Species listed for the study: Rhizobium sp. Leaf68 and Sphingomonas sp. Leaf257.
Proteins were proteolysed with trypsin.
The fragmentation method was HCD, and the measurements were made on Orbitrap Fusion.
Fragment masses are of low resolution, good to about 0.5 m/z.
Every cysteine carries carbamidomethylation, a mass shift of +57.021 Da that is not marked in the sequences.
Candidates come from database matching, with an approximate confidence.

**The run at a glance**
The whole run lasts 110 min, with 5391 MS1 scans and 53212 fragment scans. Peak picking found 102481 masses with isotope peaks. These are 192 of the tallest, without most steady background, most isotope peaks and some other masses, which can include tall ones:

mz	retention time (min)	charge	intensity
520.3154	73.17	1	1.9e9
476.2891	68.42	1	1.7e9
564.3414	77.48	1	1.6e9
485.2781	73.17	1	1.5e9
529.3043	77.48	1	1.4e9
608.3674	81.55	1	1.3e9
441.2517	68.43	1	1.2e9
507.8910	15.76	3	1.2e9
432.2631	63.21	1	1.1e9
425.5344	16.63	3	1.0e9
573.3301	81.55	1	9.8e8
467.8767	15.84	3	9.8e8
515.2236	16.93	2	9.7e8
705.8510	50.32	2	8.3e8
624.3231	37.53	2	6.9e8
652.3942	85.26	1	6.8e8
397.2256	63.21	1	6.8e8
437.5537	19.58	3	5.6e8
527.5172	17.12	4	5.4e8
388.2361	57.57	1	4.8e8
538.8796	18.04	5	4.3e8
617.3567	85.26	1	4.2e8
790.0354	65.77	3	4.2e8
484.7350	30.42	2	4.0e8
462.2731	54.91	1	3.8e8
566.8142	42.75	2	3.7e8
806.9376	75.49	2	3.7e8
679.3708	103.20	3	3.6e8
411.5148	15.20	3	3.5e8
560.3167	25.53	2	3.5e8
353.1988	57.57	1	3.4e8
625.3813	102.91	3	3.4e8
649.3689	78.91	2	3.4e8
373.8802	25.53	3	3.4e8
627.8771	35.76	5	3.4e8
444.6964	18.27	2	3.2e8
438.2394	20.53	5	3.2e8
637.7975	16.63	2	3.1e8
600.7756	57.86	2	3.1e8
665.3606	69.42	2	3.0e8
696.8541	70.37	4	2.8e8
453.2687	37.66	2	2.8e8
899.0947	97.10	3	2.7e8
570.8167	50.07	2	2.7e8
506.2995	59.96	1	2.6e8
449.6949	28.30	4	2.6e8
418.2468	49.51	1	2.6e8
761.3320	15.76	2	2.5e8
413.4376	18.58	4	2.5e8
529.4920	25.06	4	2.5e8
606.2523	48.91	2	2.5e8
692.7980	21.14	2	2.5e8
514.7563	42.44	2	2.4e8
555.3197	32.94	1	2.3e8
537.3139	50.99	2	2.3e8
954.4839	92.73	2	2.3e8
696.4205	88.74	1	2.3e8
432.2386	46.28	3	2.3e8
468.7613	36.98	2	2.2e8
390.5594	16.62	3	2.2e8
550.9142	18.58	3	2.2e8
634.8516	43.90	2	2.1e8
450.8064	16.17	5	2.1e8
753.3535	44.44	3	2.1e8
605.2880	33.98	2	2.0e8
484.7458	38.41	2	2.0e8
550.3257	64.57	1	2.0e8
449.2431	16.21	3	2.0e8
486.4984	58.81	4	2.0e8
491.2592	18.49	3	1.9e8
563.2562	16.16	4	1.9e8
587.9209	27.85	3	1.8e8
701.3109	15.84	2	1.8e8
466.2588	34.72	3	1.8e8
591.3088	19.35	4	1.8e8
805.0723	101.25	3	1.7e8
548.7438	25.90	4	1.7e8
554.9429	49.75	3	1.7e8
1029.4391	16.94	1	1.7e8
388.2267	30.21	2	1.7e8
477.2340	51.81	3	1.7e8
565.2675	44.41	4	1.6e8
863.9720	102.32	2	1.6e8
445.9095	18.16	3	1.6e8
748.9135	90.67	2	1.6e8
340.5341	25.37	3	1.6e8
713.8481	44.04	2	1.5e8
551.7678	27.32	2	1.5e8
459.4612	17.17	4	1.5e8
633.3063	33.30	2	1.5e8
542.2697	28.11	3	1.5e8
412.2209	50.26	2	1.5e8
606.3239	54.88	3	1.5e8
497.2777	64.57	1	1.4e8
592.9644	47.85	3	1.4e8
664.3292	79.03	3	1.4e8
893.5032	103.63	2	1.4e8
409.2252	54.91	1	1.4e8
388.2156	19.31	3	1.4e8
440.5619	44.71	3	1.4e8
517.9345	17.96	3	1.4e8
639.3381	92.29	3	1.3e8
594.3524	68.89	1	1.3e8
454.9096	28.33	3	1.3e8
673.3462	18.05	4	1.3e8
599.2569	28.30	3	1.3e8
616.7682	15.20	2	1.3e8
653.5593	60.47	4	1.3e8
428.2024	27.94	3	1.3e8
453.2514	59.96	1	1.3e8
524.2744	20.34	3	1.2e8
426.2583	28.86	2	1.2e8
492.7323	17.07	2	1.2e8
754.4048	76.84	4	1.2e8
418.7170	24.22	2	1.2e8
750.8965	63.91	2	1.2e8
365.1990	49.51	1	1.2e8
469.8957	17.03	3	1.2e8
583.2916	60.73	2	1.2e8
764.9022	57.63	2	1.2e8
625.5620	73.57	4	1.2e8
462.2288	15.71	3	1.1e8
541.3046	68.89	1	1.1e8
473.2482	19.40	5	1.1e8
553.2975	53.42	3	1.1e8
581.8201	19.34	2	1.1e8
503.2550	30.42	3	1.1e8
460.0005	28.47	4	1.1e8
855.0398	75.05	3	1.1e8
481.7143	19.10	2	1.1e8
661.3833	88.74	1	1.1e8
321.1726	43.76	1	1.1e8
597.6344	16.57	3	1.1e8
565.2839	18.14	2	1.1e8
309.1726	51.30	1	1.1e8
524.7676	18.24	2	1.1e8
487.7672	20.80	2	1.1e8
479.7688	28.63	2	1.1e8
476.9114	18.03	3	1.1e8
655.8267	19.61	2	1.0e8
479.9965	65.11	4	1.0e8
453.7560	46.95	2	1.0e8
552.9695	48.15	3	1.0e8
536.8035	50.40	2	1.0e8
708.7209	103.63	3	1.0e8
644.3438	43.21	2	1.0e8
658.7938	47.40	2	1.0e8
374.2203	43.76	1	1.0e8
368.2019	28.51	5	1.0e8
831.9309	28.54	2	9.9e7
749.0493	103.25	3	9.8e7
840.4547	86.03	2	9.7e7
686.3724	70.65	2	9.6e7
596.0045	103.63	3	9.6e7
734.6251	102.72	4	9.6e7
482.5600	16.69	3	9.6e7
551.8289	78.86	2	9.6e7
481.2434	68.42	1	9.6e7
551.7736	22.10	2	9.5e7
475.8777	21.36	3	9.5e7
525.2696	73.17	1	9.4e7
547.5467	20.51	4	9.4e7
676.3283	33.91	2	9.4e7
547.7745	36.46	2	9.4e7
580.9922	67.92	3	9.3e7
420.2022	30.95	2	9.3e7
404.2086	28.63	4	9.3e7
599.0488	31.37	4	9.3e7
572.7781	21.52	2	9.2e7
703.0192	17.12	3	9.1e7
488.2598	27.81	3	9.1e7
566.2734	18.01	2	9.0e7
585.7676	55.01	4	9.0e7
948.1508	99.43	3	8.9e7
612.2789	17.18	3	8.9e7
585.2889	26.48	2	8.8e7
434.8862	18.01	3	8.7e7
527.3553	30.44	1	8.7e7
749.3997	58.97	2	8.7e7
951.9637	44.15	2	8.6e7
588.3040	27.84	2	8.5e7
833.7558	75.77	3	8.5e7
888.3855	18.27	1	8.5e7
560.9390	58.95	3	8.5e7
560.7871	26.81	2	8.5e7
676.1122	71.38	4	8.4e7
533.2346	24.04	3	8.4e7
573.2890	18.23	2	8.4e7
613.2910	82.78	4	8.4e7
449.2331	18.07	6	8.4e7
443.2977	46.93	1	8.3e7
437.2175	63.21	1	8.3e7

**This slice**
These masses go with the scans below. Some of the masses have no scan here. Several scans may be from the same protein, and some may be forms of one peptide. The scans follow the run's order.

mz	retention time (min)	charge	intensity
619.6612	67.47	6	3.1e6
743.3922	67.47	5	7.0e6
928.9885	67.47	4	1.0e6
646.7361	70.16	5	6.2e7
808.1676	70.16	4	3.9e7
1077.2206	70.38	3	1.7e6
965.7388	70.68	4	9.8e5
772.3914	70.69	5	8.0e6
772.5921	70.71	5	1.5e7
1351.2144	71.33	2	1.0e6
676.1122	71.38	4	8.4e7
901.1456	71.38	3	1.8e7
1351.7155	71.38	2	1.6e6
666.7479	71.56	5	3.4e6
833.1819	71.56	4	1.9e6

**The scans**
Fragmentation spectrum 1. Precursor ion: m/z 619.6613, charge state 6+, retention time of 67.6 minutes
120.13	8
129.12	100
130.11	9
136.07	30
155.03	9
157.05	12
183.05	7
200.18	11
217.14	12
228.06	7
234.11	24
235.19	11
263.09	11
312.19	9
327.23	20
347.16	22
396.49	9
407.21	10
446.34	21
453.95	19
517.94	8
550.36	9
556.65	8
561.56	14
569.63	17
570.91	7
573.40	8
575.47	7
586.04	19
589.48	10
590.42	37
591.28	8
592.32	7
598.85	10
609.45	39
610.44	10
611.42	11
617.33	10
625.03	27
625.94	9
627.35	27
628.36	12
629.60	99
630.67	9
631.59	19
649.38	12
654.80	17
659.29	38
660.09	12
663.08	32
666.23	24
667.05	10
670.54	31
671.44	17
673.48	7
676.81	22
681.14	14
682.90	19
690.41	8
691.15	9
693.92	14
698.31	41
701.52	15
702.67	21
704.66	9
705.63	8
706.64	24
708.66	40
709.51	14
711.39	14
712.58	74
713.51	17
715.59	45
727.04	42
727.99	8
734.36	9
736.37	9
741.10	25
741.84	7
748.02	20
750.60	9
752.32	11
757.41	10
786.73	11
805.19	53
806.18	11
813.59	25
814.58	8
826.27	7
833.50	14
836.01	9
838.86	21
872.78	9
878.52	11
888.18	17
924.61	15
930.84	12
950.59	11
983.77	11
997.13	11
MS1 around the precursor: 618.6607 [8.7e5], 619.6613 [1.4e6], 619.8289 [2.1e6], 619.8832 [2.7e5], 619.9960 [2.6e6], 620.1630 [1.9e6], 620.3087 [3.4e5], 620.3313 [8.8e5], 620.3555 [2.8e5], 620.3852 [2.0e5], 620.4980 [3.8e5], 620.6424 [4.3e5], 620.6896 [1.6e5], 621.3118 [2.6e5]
Peak labels:
mz,ion
234.11,y2 +SK
347.16,y3 +L
446.34,y4 +V
609.45,y5 +Y
924.61,y8 +SEV
157.05,b2 +GV
228.06,b3 +A
741.10,b14^2
805.19,b15^2 +K
690.41,y6-H2O
200.18,a3
129.12,a2 or y1-H2O
708.66,y6 or y12^2
120.13,immonium F
136.07,immonium Y
610.44,y5+i
ID: GVARDEVERGQVLAKPGSITPHTDFQSEVYVLSK (high, 99%)
Source protein: Elongation factor Tu (tuf, A0A147J9N6, Sphingomonas sanguinis)

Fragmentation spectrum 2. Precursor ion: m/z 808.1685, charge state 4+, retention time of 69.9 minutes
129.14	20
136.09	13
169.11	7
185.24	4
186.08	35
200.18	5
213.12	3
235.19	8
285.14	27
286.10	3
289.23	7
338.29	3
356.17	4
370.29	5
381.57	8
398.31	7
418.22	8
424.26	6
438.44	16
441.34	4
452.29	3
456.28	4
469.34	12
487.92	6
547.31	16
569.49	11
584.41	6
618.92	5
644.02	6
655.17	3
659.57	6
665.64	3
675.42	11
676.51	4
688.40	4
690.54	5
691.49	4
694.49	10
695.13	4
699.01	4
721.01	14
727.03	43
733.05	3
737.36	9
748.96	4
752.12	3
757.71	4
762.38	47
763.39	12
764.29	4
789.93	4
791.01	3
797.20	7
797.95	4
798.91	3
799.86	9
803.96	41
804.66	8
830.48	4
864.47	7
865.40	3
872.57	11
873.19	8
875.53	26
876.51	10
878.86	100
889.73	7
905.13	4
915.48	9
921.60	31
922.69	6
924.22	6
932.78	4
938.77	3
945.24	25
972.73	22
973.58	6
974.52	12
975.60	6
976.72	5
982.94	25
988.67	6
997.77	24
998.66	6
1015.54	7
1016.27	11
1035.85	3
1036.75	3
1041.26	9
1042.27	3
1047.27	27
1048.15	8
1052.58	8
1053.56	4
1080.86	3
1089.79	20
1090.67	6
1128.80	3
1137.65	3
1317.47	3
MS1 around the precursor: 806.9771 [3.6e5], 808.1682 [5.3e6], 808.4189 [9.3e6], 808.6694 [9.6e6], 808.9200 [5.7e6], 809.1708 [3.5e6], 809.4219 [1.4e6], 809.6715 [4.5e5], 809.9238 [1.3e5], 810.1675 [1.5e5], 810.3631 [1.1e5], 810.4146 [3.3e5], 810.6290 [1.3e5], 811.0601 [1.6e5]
Peak labels:
mz,ion
289.23,y3 +GGR
418.22,y4 +E
547.31,y5 +E
675.42,y6 +K
762.38,y7 +S
875.53,y8 +L
438.44,y8^2
974.52,y9 +V
1137.65,y10 +Y
864.47,y15^2
972.73,y17^2 +TD
1041.26,y18^2 +H
1089.79,y19^2 +P
878.86,y24^3
186.08,b2 +GQ
285.14,b3 +V
398.31,b4 +L
469.34,b5 +A
694.49,b7 +KP
1052.58,b11
997.77,b19^2
1047.27,b20^2 +V
169.11,b2-NH3
452.29,b5-NH3
569.49,y10^2 or a6
727.03,y19^3 or y13^2
921.60,y25^3 or y16^2
803.96,parent-H2O^4
136.09,immonium Y
763.39,y7+i
876.51,y8+i
975.60,y9+i
1053.56,b11+i
ID: GQVLAKPGSITPHTDFQSEVYVLSKEEGGR (high, 99%)
Source protein: Elongation factor Tu (tuf, A0A147J9N6, Sphingomonas sanguinis)

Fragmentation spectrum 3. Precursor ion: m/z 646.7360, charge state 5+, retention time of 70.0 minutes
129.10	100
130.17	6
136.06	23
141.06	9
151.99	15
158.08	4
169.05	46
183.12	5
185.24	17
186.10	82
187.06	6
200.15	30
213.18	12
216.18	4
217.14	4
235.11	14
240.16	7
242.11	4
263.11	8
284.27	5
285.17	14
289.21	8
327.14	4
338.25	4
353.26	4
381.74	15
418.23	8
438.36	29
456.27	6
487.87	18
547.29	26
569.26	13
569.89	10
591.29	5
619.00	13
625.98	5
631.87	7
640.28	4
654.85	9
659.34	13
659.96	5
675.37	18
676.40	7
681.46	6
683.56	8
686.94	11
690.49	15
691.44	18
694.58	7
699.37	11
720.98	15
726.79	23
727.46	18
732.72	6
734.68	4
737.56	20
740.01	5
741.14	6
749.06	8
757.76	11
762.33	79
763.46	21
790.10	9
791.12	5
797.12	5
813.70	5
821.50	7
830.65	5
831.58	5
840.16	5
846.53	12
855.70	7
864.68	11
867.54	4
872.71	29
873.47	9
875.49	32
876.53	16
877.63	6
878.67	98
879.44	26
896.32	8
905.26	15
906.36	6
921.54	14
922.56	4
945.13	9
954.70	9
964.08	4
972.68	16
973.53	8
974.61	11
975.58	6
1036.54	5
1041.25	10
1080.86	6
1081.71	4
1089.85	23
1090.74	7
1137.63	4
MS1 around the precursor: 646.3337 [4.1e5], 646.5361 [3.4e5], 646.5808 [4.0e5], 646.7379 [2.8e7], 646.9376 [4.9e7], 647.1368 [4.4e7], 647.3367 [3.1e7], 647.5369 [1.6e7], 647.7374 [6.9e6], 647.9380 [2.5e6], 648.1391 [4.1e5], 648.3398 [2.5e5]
Same neutral mass as scan 2, at another charge and at about the same time. The peaks in common include scan 2's y8^2, y9, y10, y15^2, y17^2, y18^2, y19^2 and y24^3.
Peak labels:
mz,ion
289.21,y3 +GGR
418.23,y4 +E
547.29,y5 +E
675.37,y6 +K
338.25,y6^2
762.33,y7 +S
381.74,y7^2
875.49,y8 +L
438.36,y8^2
974.61,y9 +V
487.87,y9^2
1137.63,y10 +Y
619.00,y11^2 +V
864.68,y15^2
972.68,y17^2 +TD
1041.25,y18^2 +H
1089.85,y19^2 +P
878.67,y24^3
945.13,y26^3 +AK
186.10,b2 +GQ
285.17,b3 +V
169.05,b2-NH3
821.50,b9-NH3
136.06,immonium Y
763.46,y7+i
876.53,y8+i
975.58,y9+i
ID: GQVLAKPGSITPHTDFQSEVYVLSKEEGGR (high, 99%)
Source protein: Elongation factor Tu (tuf, A0A147J9N6, Sphingomonas sanguinis)

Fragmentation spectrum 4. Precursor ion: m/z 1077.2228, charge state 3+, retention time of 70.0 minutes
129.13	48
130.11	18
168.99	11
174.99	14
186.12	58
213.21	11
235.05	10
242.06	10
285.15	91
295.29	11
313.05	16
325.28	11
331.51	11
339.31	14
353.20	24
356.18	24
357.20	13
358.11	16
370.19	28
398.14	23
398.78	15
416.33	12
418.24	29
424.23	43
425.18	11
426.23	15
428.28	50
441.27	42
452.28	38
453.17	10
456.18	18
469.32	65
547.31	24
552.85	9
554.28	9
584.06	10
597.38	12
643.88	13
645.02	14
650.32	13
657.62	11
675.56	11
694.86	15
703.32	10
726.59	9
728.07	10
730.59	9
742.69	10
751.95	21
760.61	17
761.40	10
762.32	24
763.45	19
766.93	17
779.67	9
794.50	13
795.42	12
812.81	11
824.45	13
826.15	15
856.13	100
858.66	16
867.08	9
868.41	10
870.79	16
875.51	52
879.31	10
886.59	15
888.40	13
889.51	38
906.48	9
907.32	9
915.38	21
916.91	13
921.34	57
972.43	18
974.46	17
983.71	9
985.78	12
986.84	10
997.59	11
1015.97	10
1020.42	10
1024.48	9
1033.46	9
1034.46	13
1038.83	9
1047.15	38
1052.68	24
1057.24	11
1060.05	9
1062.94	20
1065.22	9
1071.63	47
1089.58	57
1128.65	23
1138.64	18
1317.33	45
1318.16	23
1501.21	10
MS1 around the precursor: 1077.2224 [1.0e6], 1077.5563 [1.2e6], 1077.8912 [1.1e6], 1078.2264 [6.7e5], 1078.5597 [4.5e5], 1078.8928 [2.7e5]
Same neutral mass as scan 2, in a different charge state and at about the same time. The peaks in common include scan 2's b20^2, y4, y5, y7, y8, y9, y17^2 and y19^2.
Peak labels:
mz,ion
418.24,y4
547.31,y5 +E
762.32,y7 +SK
875.51,y8 +L
974.46,y9 +V
972.43,y17^2
1089.58,y19^2 +PH
1317.33,y24^2
921.34,y25^3 +K
186.12,b2 +GQ
285.15,b3 +V
469.32,b5 +LA
597.38,b6 +K
1052.68,b11
643.88,b13^2 +PH
751.95,b15^2 +TD
889.51,b17^2 +FQ
997.59,b19^2 +SE
1047.15,b20^2 +V
1128.65,b21^2 +Y
452.28,b5-NH3
1071.63,parent-H2O^3
453.17,b5-NH3+i
ID: GQVLAKPGSITPHTDFQSEVYVLSKEEGGR (high, 99%)
Source protein: Elongation factor Tu (tuf, A0A147J9N6, Sphingomonas sanguinis)

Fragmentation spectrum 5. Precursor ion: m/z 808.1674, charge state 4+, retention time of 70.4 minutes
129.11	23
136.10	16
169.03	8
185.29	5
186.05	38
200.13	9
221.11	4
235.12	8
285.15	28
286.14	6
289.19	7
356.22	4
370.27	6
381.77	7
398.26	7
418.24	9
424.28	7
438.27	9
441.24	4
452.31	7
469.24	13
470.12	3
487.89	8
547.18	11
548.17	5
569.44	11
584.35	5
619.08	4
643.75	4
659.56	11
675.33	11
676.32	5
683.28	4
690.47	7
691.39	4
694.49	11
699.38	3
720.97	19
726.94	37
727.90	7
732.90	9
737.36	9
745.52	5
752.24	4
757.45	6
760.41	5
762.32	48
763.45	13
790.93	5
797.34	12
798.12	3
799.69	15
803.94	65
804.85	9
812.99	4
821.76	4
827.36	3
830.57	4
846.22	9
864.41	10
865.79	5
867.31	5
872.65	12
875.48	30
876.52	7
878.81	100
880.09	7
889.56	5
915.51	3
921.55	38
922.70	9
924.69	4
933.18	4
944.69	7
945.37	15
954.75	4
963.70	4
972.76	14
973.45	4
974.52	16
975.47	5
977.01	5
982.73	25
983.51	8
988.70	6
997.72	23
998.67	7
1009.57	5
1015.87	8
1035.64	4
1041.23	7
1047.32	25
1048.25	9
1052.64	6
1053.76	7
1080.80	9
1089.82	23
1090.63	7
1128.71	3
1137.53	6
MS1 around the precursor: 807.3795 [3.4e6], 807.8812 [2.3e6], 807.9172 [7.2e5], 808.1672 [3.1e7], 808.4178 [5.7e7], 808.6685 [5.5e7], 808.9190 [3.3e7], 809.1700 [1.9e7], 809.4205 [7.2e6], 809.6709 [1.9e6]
The same neutral mass as scan 3, in a different charge state and at about the same time. Shared peaks include that scan's y8^2, y9, y9^2, y10, y15^2, y17^2, y19^2 and y24^3.
Peak labels:
mz,ion
289.19,y3 +GGR
418.24,y4 +E
547.18,y5 +E
675.33,y6 +K
762.32,y7 +S
875.48,y8 +L
438.27,y8^2
974.52,y9 +V
487.89,y9^2
1137.53,y10 +Y
864.41,y15^2
972.76,y17^2 +TD
1089.82,y19^2 +PH
846.22,y23^3
878.81,y24^3 +P
982.73,y27^3 +LAK
186.05,b2 +GQ
285.15,b3 +V
398.26,b4 +L
469.24,b5 +A
235.12,b5^2
1052.64,b11
997.72,b19^2
1047.32,b20^2 +V
1128.71,b21^2 +Y
169.03,b2-NH3
569.44,y10^2 or a6
694.49,b7 or b14^2
726.94,y19^3 or y13^2
921.55,y25^3 or y16^2
803.94,parent-H2O^4
136.10,immonium Y
470.12,b5+i
548.17,y5+i
763.45,y7+i
876.52,y8+i
975.47,y9+i
ID: GQVLAKPGSITPHTDFQSEVYVLSKEEGGR (high, 99%)
Source protein: Elongation factor Tu (tuf, A0A147J9N6, Sphingomonas sanguinis)

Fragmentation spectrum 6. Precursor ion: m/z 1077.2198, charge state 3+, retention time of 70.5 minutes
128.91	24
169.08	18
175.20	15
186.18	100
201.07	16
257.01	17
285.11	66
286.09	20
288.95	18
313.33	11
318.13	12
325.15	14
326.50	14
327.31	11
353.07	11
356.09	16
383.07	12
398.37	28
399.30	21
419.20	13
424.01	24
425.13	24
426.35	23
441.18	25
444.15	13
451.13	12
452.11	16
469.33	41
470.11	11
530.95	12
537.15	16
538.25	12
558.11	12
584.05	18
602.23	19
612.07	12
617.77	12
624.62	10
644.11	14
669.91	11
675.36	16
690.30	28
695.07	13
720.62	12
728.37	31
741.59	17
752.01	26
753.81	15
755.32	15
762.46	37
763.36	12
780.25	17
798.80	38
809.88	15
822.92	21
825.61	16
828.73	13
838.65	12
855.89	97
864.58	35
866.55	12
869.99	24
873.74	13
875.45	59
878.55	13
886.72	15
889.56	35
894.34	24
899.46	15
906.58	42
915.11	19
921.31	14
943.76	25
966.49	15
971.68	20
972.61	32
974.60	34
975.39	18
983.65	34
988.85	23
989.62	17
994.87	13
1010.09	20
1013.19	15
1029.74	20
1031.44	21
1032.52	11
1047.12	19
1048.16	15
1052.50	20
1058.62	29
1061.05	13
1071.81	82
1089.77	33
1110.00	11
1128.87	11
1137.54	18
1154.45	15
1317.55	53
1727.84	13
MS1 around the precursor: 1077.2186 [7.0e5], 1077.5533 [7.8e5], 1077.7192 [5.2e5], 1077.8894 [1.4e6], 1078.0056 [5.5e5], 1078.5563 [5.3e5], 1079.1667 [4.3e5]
Same neutral mass as scan 5, at another charge and at about the same time. Shared peaks include that scan's y6, y7, y8, y9, y10, y15^2, y17^2 and y19^2.
Peak labels:
mz,ion
175.20,y1 +R
675.36,y6
762.46,y7 +S
875.45,y8 +L
974.60,y9 +V
1137.54,y10 +Y
1727.84,y15
864.58,y15^2
972.61,y17^2 +TD
1089.77,y19^2 +PH
1317.55,y24^2
1058.62,y29^3
186.18,b2 +GQ
285.11,b3 +V
398.37,b4 +L
469.33,b5 +A
838.65,b9
644.11,b13^2
752.01,b15^2 +TD
825.61,b16^2 +F
889.56,b17^2 +Q
1047.12,b20^2 +SEV
1128.87,b21^2 +Y
169.08,b2-NH3
763.36,y7+i
ID: GQVLAKPGSITPHTDFQSEVYVLSKEEGGR (high, 99%)
Source protein: Elongation factor Tu (tuf, A0A147J9N6, Sphingomonas sanguinis)

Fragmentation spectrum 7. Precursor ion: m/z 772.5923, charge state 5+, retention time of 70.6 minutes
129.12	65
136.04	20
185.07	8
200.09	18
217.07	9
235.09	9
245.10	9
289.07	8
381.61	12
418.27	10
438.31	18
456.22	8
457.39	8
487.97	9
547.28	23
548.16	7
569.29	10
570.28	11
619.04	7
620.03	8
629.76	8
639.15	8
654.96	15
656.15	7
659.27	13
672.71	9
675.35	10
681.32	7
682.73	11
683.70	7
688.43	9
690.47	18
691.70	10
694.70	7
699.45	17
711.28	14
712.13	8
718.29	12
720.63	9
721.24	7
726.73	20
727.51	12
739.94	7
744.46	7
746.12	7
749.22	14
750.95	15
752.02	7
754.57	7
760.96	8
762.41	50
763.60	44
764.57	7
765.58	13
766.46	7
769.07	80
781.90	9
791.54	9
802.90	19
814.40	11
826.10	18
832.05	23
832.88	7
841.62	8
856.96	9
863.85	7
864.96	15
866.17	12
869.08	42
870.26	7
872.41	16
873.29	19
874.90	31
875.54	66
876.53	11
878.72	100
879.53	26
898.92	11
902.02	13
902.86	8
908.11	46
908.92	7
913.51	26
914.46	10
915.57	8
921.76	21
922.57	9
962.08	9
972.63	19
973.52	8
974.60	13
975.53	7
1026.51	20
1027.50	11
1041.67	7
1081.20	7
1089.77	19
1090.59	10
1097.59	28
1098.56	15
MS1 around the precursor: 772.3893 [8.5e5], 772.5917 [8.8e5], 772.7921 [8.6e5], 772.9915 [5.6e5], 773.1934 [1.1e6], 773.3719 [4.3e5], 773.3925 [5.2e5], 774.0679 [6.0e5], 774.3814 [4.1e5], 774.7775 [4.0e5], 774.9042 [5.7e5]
Peak labels:
mz,ion
289.07,y3 +GGR
418.27,y4 +E
547.28,y5 +E
675.35,y6 +K
762.41,y7 +S
875.54,y8 +L
438.31,y8^2
974.60,y9 +V
487.97,y9^2
569.29,y10^2 +Y
619.04,y11^2 +V
972.63,y17^2
1089.77,y19^2 +PH
878.72,y24^3
245.10,b2 +DE
814.40,b7
913.51,b8 +V
457.39,b8^2
1026.51,b9 +L
1097.59,b10 +A
690.47,b13^2 +KPG
874.90,b24^3
908.11,b25^3 +V
744.46,y7-H2O
217.07,a2
769.07,parent-H2O^5
136.04,immonium Y
548.16,y5+i
876.53,y8+i
914.46,b8+i
975.53,y9+i
1027.50,b9+i
1098.56,b10+i
ID: DEVERGQVLAKPGSITPHTDFQSEVYVLSKEEGGR via the M+1 peak (fairly high, 90%) / DEVERGQVLAKPGSITPHTDFQ(+0.98)SEVYVLSKEEGGR (very low, 10%)
Either deamidation, or the instrument picked a heavier isotope.
Source protein: Elongation factor Tu (tuf, A0A147J9N6, Sphingomonas sanguinis)

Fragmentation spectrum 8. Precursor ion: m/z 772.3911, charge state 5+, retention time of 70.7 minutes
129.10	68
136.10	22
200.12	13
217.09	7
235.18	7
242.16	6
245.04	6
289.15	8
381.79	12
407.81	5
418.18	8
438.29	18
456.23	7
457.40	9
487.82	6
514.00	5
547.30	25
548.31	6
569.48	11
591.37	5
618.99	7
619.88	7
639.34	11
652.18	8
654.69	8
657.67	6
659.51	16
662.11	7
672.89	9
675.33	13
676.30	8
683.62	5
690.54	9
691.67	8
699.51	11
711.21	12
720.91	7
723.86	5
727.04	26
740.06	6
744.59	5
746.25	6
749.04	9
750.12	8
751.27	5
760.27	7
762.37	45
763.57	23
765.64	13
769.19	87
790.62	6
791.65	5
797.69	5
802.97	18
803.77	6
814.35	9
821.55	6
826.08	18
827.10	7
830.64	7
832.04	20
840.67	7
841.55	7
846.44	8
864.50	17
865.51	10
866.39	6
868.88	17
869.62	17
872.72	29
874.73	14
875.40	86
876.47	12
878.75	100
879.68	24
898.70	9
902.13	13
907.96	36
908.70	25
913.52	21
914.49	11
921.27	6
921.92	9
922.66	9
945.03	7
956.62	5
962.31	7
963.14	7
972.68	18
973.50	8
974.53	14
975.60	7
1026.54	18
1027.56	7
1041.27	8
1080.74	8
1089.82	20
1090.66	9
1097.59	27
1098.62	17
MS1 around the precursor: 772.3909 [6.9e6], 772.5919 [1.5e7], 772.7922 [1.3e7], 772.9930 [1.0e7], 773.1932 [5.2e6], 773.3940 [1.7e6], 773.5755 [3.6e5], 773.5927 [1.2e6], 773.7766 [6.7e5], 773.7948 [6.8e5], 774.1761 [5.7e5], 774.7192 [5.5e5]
Relative to scan 4, the neutral mass is about 628.27 Da heavier. Recurring here: that scan's y4, y5, y7, y8, y9, y17^2 and y19^2. Shifted by that mass: scan 4's b2 to 814.35 (b7 here), b3 to 913.52 (b8 here), b5 to 1097.59 (b10 here).
Peak labels:
mz,ion
289.15,y3 +GGR
418.18,y4 +E
547.30,y5 +E
675.33,y6 +K
762.37,y7 +S
381.79,y7^2
875.40,y8 +L
438.29,y8^2
974.53,y9 +V
487.82,y9^2
569.48,y10^2 +Y
864.50,y15^2
921.92,y16^2 +D
972.68,y17^2 +T
1041.27,y18^2 +H
1089.82,y19^2 +P
878.75,y24^3
245.04,b2 +DE
814.35,b7
913.52,b8 +V
457.40,b8^2
1026.54,b9 +L
1097.59,b10 +A
690.54,b13^2 +KPG
639.34,b18^3
907.96,b25^3
217.09,a2
727.04,y13^2 or y19^3
769.19,parent-H2O^5
136.10,immonium Y
548.31,y5+i
763.57,y7+i
876.47,y8+i
914.49,b8+i
975.60,y9+i
1027.56,b9+i
1098.62,b10+i
ID: DEVERGQVLAKPGSITPHTDFQSEVYVLSKEEGGR (high, 99%)
Source protein: Elongation factor Tu (tuf, A0A147J9N6, Sphingomonas sanguinis)

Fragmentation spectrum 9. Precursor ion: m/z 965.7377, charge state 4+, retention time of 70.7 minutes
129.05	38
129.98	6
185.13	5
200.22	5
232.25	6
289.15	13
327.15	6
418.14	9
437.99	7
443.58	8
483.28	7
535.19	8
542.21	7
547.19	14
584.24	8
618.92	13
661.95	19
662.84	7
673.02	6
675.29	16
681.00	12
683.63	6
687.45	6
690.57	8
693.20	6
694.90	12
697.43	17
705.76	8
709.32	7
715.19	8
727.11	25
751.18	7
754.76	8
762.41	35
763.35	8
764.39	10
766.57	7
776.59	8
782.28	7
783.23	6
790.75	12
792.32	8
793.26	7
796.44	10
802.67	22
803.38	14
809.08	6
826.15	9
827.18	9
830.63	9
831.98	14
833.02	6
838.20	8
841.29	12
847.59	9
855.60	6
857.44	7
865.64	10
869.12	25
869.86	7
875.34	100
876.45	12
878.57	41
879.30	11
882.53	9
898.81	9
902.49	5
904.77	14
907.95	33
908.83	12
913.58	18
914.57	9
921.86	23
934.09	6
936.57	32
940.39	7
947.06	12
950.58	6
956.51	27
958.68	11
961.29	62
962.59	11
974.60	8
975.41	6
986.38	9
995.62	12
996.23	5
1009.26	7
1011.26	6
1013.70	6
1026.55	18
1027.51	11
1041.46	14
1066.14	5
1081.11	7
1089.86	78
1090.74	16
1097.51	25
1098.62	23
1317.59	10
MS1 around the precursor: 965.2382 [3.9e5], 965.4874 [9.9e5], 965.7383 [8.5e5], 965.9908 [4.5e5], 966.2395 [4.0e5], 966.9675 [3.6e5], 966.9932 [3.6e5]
Peak labels:
mz,ion
232.25,y2 +GR
289.15,y3 +G
418.14,y4 +E
547.19,y5 +E
675.29,y6 +K
762.41,y7 +S
875.34,y8 +L
974.60,y9 +V
618.92,y11^2 +VY
1041.46,y18^2
1089.86,y19^2 +P
1317.59,y24^2
878.57,y24^3
913.58,b8
1026.55,b9 +L
1097.51,b10 +A
661.95,b12^2 +KP
690.57,b13^2 +G
1066.14,b20^2
907.95,b25^3
857.44,y8-H2O
727.11,y13^2 or y19^3
790.75,b15^2 or y14^2
831.98,b23^3 or b16-H2O^2
763.35,y7+i
876.45,y8+i
914.57,b8+i
975.41,y9+i
1027.51,b9+i
ID: DEVERGQVLAKPGSITPHTDFQSEVYVLSKEEGGR via the M+2 peak (medium, 70%) / DEVERGQVLAKPGSITPHTDFQ(+0.98)SEVYVLSKEEGGR via the M+1 peak (very low, 25%)
Either deamidation, or the instrument picked a heavier isotope.
Source protein: Elongation factor Tu (tuf, A0A147J9N6, Sphingomonas sanguinis)

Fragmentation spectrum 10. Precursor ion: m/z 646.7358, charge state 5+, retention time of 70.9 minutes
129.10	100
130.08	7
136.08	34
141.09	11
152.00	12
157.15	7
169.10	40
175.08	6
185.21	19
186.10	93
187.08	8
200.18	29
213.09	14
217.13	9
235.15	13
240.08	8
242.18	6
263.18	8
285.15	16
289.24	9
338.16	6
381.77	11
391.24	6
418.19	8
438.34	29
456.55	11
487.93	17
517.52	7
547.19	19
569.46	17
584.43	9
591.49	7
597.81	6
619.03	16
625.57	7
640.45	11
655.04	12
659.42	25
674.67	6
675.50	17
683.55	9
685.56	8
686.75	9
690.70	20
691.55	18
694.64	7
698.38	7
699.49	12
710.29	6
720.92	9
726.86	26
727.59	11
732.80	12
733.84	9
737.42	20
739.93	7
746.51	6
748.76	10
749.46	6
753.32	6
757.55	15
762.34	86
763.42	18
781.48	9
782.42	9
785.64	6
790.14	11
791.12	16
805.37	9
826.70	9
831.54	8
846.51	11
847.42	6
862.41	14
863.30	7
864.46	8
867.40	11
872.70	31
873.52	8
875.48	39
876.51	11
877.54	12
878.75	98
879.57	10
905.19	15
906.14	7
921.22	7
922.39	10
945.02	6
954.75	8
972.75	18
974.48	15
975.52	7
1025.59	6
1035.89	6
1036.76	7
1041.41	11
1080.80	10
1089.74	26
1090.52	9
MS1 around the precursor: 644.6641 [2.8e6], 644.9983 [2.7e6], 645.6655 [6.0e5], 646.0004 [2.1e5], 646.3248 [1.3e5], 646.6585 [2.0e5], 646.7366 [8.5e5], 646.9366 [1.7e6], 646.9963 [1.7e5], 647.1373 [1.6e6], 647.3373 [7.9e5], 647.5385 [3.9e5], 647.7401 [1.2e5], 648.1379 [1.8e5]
Same precursor as scan 3. Recurring here: that scan's y9, y9^2, y11^2, y15^2, y17^2, y18^2, y19^2 and y24^3.
Peak labels:
mz,ion
175.08,y1 +R
289.24,y3 +GG
418.19,y4 +E
547.19,y5 +E
675.50,y6 +K
338.16,y6^2
762.34,y7 +S
381.77,y7^2
875.48,y8 +L
438.34,y8^2
974.48,y9 +V
487.93,y9^2
619.03,y11^2 +VY
683.55,y12^2 +E
791.12,y14^2 +QS
864.46,y15^2 +F
972.75,y17^2 +TD
1041.41,y18^2 +H
1089.74,y19^2 +P
878.75,y24^3
186.10,b2 +GQ
285.15,b3 +V
157.15,y1-H2O
169.10,b2-NH3
569.46,y10^2 or a6
726.86,y19^3 or y13^2
136.08,immonium Y
763.42,y7+i
876.51,y8+i
975.52,y9+i
ID: GQVLAKPGSITPHTDFQSEVYVLSKEEGGR (high, 98%)
Source protein: Elongation factor Tu (tuf, A0A147J9N6, Sphingomonas sanguinis)

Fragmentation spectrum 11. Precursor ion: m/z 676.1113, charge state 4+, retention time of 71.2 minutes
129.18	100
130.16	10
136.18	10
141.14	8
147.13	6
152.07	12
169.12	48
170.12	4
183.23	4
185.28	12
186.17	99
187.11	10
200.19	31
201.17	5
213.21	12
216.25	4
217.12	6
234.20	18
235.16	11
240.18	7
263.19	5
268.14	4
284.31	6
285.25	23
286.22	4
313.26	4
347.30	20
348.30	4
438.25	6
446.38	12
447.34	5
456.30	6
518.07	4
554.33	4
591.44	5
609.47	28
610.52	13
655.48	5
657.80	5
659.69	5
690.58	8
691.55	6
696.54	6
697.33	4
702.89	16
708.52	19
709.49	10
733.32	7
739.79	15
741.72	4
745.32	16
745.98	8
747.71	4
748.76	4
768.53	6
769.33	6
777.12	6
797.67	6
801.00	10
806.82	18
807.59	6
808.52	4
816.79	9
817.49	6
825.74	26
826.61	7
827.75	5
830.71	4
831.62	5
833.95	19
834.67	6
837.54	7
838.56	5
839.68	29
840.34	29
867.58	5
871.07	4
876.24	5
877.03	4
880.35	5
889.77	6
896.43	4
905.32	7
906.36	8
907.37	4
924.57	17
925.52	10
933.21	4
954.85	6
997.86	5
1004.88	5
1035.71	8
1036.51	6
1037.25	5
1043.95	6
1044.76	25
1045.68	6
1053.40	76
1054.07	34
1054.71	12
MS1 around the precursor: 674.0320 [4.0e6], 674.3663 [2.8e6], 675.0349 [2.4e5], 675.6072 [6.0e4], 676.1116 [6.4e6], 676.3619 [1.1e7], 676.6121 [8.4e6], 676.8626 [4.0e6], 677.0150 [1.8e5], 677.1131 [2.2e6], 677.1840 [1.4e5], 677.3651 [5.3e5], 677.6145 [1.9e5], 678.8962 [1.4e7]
Against scan 6, this peptide measures about 528.22 Da lighter. The peaks in common include scan 6's b2 and b3. Moved by the same mass: scan 6's y6 to 147.13 (y1 here), y7 to 234.20 (y2 here), y8 to 347.30 (y3 here), y9 to 446.38 (y4 here), y10 to 609.47 (y5 here).
Peak labels:
mz,ion
147.13,y1 +K
234.20,y2 +S
347.30,y3 +L
446.38,y4 +V
609.47,y5 +Y
708.52,y6 +V
837.54,y7 +E
924.57,y8 +S
777.12,y13^2
1053.40,y19^2
745.32,y20^3 +K
806.82,y22^3 +LA
839.68,y23^3 +V
186.17,b2 +GQ
285.25,b3 +V
129.18,y1-H2O
216.25,y2-H2O
591.44,y5-H2O
169.12,b2-NH3
825.74,b16^2 or y14^2
1035.71,b11-NH3 or y9-NH3
136.18,immonium Y
447.34,y4+i
610.52,y5+i
709.49,y6+i
925.52,y8+i
ID: GQVLAKPGSITPHTDFQSEVYVLSK (high, 99%)
Source protein: Elongation factor Tu (tuf, A0A147J9N6, Sphingomonas sanguinis)

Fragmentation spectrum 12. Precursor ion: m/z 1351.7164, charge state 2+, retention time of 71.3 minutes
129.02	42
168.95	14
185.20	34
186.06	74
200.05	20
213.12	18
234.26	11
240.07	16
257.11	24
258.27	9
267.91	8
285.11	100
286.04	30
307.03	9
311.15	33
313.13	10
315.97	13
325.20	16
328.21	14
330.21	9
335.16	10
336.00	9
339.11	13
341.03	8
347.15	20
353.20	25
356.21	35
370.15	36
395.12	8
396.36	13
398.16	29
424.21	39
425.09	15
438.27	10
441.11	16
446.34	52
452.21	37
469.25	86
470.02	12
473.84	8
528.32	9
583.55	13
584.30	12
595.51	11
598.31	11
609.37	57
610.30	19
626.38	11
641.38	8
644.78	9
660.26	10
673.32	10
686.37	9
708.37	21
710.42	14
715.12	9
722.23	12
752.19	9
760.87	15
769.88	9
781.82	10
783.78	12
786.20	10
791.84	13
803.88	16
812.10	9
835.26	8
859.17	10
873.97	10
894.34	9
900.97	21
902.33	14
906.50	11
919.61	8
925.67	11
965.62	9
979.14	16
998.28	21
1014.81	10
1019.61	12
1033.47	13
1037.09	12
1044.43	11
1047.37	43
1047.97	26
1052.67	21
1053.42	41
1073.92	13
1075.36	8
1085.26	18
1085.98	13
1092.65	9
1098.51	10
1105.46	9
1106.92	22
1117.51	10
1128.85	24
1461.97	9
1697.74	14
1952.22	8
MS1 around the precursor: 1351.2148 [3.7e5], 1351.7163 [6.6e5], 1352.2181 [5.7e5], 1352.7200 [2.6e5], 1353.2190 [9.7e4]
Peak labels:
mz,ion
234.26,y2 +SK
347.15,y3 +L
446.34,y4 +V
609.37,y5 +Y
708.37,y6 +V
1053.42,y19^2
186.06,b2 +GQ
285.11,b3 +V
398.16,b4 +L
469.25,b5 +A
1047.37,b20^2
129.02,y1-H2O
330.21,y3-NH3
906.50,y8-H2O
168.95,b2-NH3
452.21,b5-NH3
257.11,a3
370.15,a4
1052.67,b11 or y9
610.30,y5+i
ID: GQVLAKPGSITPHTDFQSEVYVLSK via the M+1 peak (medium, 75%) / GQVLAKPGSITPHTDFQ(+0.98)SEVYVLSK (very low, 15%)
Either deamidation, or the instrument picked a heavier isotope.
Source protein: Elongation factor Tu (tuf, A0A147J9N6, Sphingomonas sanguinis)

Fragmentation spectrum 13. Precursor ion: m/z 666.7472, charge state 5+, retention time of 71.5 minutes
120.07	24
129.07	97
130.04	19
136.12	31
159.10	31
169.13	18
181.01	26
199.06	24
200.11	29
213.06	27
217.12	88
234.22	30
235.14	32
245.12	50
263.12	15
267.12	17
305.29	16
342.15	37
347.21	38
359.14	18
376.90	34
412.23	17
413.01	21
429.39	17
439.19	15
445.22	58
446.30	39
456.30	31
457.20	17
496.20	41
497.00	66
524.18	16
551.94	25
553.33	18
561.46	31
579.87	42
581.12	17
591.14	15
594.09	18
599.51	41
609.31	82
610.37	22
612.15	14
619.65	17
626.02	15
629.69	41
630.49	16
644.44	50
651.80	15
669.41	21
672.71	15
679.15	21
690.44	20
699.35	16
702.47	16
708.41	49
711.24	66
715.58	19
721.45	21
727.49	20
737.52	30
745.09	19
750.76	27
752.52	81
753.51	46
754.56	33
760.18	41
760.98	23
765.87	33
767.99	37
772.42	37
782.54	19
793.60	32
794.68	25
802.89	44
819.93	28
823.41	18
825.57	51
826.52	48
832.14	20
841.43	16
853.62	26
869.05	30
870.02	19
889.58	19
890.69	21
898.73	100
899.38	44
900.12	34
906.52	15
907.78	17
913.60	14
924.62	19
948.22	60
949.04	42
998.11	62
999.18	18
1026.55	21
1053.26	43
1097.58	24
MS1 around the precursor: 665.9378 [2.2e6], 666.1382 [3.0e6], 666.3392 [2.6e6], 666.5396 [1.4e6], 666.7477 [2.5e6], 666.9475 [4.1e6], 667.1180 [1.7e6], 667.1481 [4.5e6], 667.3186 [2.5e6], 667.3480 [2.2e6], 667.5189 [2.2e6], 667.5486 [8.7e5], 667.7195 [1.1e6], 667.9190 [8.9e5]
Relative to scan 1, this peptide measures about 383.22 Da lighter. The peaks in common include scan 1's y2, y3, y5 and y8.
Peak labels:
mz,ion
234.22,y2 +SK
347.21,y3 +L
609.31,y5 +YV
708.41,y6 +V
924.62,y8 +SE
1053.26,y19^2
245.12,b2 +DE
913.60,b8
1026.55,b9 +L
1097.58,b10 +A
889.58,b17^2
711.24,b20^3 +HTD
760.18,b21^3 +F
802.89,b22^3 +Q
129.07,y1-H2O
906.52,y8-H2O
217.12,a2
690.44,b13^2 or y6-H2O
832.14,b16-H2O^2 or b23^3
120.07,immonium F
136.12,immonium Y
610.37,y5+i
ID: DEVERGQVLAKPGSITPHTDFQSEVYVLSK (high, 99%)
Source protein: Elongation factor Tu (tuf, A0A147J9N6, Sphingomonas sanguinis)

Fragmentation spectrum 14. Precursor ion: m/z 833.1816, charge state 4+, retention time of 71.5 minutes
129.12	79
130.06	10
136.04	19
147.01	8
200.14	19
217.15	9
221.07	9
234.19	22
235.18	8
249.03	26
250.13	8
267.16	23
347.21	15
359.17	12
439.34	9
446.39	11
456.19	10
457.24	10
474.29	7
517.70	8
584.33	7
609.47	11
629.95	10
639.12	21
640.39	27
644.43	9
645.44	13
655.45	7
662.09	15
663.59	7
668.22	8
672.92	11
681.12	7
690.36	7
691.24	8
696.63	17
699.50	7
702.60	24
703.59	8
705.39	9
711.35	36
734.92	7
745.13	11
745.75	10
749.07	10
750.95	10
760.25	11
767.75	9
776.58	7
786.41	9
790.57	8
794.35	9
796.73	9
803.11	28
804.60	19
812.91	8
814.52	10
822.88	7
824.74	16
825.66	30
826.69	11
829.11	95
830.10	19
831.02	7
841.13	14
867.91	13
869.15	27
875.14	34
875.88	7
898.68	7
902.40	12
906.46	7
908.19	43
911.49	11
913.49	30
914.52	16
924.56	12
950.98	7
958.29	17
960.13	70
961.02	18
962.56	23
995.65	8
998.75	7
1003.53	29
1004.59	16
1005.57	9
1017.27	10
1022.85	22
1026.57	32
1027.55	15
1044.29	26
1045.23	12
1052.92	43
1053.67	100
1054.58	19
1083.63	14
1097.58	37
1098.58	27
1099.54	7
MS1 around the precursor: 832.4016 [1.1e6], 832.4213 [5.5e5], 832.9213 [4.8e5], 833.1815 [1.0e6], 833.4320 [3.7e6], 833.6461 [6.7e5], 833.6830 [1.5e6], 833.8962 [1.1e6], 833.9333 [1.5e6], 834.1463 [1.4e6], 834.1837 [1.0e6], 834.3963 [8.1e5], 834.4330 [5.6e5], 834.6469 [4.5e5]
Same neutral mass as scan 13, in a different charge state and at about the same time. The peaks in common include scan 13's b9, b10, b20^3, y2, y3, y5, y8 and y19^2.
Peak labels:
mz,ion
147.01,y1 +K
234.19,y2 +S
347.21,y3 +L
446.39,y4 +V
609.47,y5 +Y
924.56,y8 +SEV
825.66,y14^2
875.88,y15^2 +T
1052.92,y19^2
913.49,b8
1026.57,b9 +L
1097.58,b10 +A
662.09,b12^2 +KP
790.57,b15^2 +GSI
841.13,b16^2 +T
958.29,b18^2 +PH
711.35,b20^3 +TD
875.14,b24^3
908.19,b25^3 +V
129.12,y1-H2O
906.46,y8-H2O
786.41,a7
217.15,a2 or y2-NH3
829.11,parent-H2O^4
136.04,immonium Y
914.52,b8+i
1027.55,b9+i
1098.58,b10+i
ID: DEVERGQVLAKPGSITPHTDFQSEVYVLSK (high, 99%)
Source protein: Elongation factor Tu (tuf, A0A147J9N6, Sphingomonas sanguinis)

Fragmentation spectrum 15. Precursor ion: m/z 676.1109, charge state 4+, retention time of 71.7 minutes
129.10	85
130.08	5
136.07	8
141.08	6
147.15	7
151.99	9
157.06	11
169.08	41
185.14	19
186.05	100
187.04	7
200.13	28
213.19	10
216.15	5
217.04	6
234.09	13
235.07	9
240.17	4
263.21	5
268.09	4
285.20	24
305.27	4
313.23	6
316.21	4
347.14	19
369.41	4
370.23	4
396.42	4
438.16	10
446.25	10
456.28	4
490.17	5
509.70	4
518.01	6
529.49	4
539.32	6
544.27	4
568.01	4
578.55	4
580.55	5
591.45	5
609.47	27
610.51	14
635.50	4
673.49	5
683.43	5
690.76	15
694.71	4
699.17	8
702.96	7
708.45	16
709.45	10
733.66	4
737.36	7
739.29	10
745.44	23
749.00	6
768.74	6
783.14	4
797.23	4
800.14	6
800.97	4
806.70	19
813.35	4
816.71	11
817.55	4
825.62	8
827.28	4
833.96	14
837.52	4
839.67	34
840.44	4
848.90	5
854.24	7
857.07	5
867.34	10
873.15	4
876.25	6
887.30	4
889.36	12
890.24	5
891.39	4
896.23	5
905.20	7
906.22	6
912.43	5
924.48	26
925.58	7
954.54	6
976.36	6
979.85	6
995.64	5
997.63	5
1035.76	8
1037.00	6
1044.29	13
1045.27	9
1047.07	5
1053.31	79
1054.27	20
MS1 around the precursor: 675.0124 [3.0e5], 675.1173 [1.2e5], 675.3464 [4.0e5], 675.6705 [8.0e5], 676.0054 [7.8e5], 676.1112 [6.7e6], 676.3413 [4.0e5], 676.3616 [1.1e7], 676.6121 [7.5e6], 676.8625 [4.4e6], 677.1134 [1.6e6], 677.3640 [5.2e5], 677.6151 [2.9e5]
The same precursor as scan 11 and at about the same time. Shared peaks include scan 11's y4, y5, y6, y7, y8, y19^2, y22^3 and y23^3.
Peak labels:
mz,ion
147.15,y1 +K
234.09,y2 +S
347.14,y3 +L
446.25,y4 +V
609.47,y5 +Y
708.45,y6 +V
837.52,y7 +E
924.48,y8 +S
1053.31,y19^2
806.70,y22^3 +LAK
839.67,y23^3 +V
186.05,b2 +GQ
285.20,b3 +V
889.36,b17^2
1047.07,b20^2 +SEV
129.10,y1-H2O
216.15,y2-H2O
169.08,b2-NH3
268.09,b3-NH3
136.07,immonium Y
610.51,y5+i
925.58,y8+i
ID: GQVLAKPGSITPHTDFQSEVYVLSK (high, 99%)
Source protein: Elongation factor Tu (tuf, A0A147J9N6, Sphingomonas sanguinis)

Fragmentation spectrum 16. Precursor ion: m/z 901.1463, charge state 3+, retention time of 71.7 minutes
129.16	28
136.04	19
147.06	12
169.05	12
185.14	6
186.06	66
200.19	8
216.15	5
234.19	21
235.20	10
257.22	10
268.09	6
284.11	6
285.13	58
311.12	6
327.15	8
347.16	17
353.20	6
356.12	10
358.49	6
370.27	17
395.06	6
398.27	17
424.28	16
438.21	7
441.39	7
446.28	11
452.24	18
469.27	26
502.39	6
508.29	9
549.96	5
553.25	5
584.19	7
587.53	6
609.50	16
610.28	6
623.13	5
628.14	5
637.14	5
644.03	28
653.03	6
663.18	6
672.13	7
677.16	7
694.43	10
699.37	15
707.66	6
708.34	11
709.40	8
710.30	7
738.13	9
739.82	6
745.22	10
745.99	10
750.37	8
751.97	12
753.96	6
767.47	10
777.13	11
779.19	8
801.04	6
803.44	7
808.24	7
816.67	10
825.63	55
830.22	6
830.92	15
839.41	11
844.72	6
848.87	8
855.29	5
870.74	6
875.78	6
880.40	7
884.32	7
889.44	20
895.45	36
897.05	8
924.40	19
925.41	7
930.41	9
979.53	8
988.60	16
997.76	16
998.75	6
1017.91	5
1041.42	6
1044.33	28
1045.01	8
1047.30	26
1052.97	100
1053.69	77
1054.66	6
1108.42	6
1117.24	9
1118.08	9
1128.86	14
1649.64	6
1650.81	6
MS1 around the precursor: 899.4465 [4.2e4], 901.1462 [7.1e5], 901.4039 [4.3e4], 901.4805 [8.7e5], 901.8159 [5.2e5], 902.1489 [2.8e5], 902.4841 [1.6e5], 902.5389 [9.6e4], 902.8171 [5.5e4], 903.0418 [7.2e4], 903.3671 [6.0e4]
The same neutral mass as scan 11, in a different charge state. The peaks in common include scan 11's y2, y3, y4, y5, y8, y13^2, y19^2 and y20^3.
Peak labels:
mz,ion
147.06,y1 +K
234.19,y2 +S
347.16,y3 +L
446.28,y4 +V
609.50,y5 +Y
924.40,y8 +SEV
777.13,y13^2
1052.97,y19^2
1117.24,y20^2 +K
745.22,y20^3
186.06,b2 +GQ
285.13,b3 +V
398.27,b4 +L
469.27,b5 +A
644.03,b13^2
751.97,b15^2 +TD
889.44,b17^2 +FQ
997.76,b19^2 +SE
1047.30,b20^2 +V
1128.86,b21^2 +Y
129.16,y1-H2O
216.15,y2-H2O
699.37,y12-H2O^2
169.05,b2-NH3
268.09,b3-NH3
452.24,b5-NH3
988.60,b19-H2O^2
257.22,a3
370.27,a4
694.43,b7 or b14^2
708.34,y6 or y12^2
816.67,b16-H2O^2 or y14-H2O^2
825.63,y14^2 or b16^2
895.45,parent-H2O^3
136.04,immonium Y
925.41,y8+i
ID: GQVLAKPGSITPHTDFQSEVYVLSK (high, 99%)
Source protein: Elongation factor Tu (tuf, A0A147J9N6, Sphingomonas sanguinis)

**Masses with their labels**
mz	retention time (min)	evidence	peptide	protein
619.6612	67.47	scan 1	GVARDEVERGQVLAKPGSITPHTDFQSEVYVLSK	tuf
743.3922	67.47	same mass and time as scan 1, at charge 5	GVARDEVERGQVLAKPGSITPHTDFQSEVYVLSK	tuf
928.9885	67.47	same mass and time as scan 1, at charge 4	GVARDEVERGQVLAKPGSITPHTDFQSEVYVLSK	tuf
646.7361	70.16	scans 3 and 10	GQVLAKPGSITPHTDFQSEVYVLSKEEGGR	tuf
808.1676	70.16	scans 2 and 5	GQVLAKPGSITPHTDFQSEVYVLSKEEGGR	tuf
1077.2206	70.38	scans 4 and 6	GQVLAKPGSITPHTDFQSEVYVLSKEEGGR	tuf
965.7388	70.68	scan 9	DEVERGQVLAKPGSITPHTDFQSEVYVLSKEEGGR via the M+2 peak (uncertain)	tuf
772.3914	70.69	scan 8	DEVERGQVLAKPGSITPHTDFQSEVYVLSKEEGGR	tuf
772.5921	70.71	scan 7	DEVERGQVLAKPGSITPHTDFQSEVYVLSKEEGGR via the M+1 peak	tuf
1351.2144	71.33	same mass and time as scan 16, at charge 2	GQVLAKPGSITPHTDFQSEVYVLSK	tuf
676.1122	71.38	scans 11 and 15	GQVLAKPGSITPHTDFQSEVYVLSK	tuf
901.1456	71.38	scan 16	GQVLAKPGSITPHTDFQSEVYVLSK	tuf
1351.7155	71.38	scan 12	GQVLAKPGSITPHTDFQSEVYVLSK via the M+1 peak (uncertain)	tuf
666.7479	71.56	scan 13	DEVERGQVLAKPGSITPHTDFQSEVYVLSK	tuf
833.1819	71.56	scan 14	DEVERGQVLAKPGSITPHTDFQSEVYVLSK	tuf

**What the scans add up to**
- Scans 1, 2, 3, 4, 5, 6, 7, 8, 9, 10, 11, 12, 13, 14, 15 and 16: 5 peptides of Elongation factor Tu (tuf, A0A147J9N6, Sphingomonas sanguinis). These scans cover residues 284-322 of its 397 residues.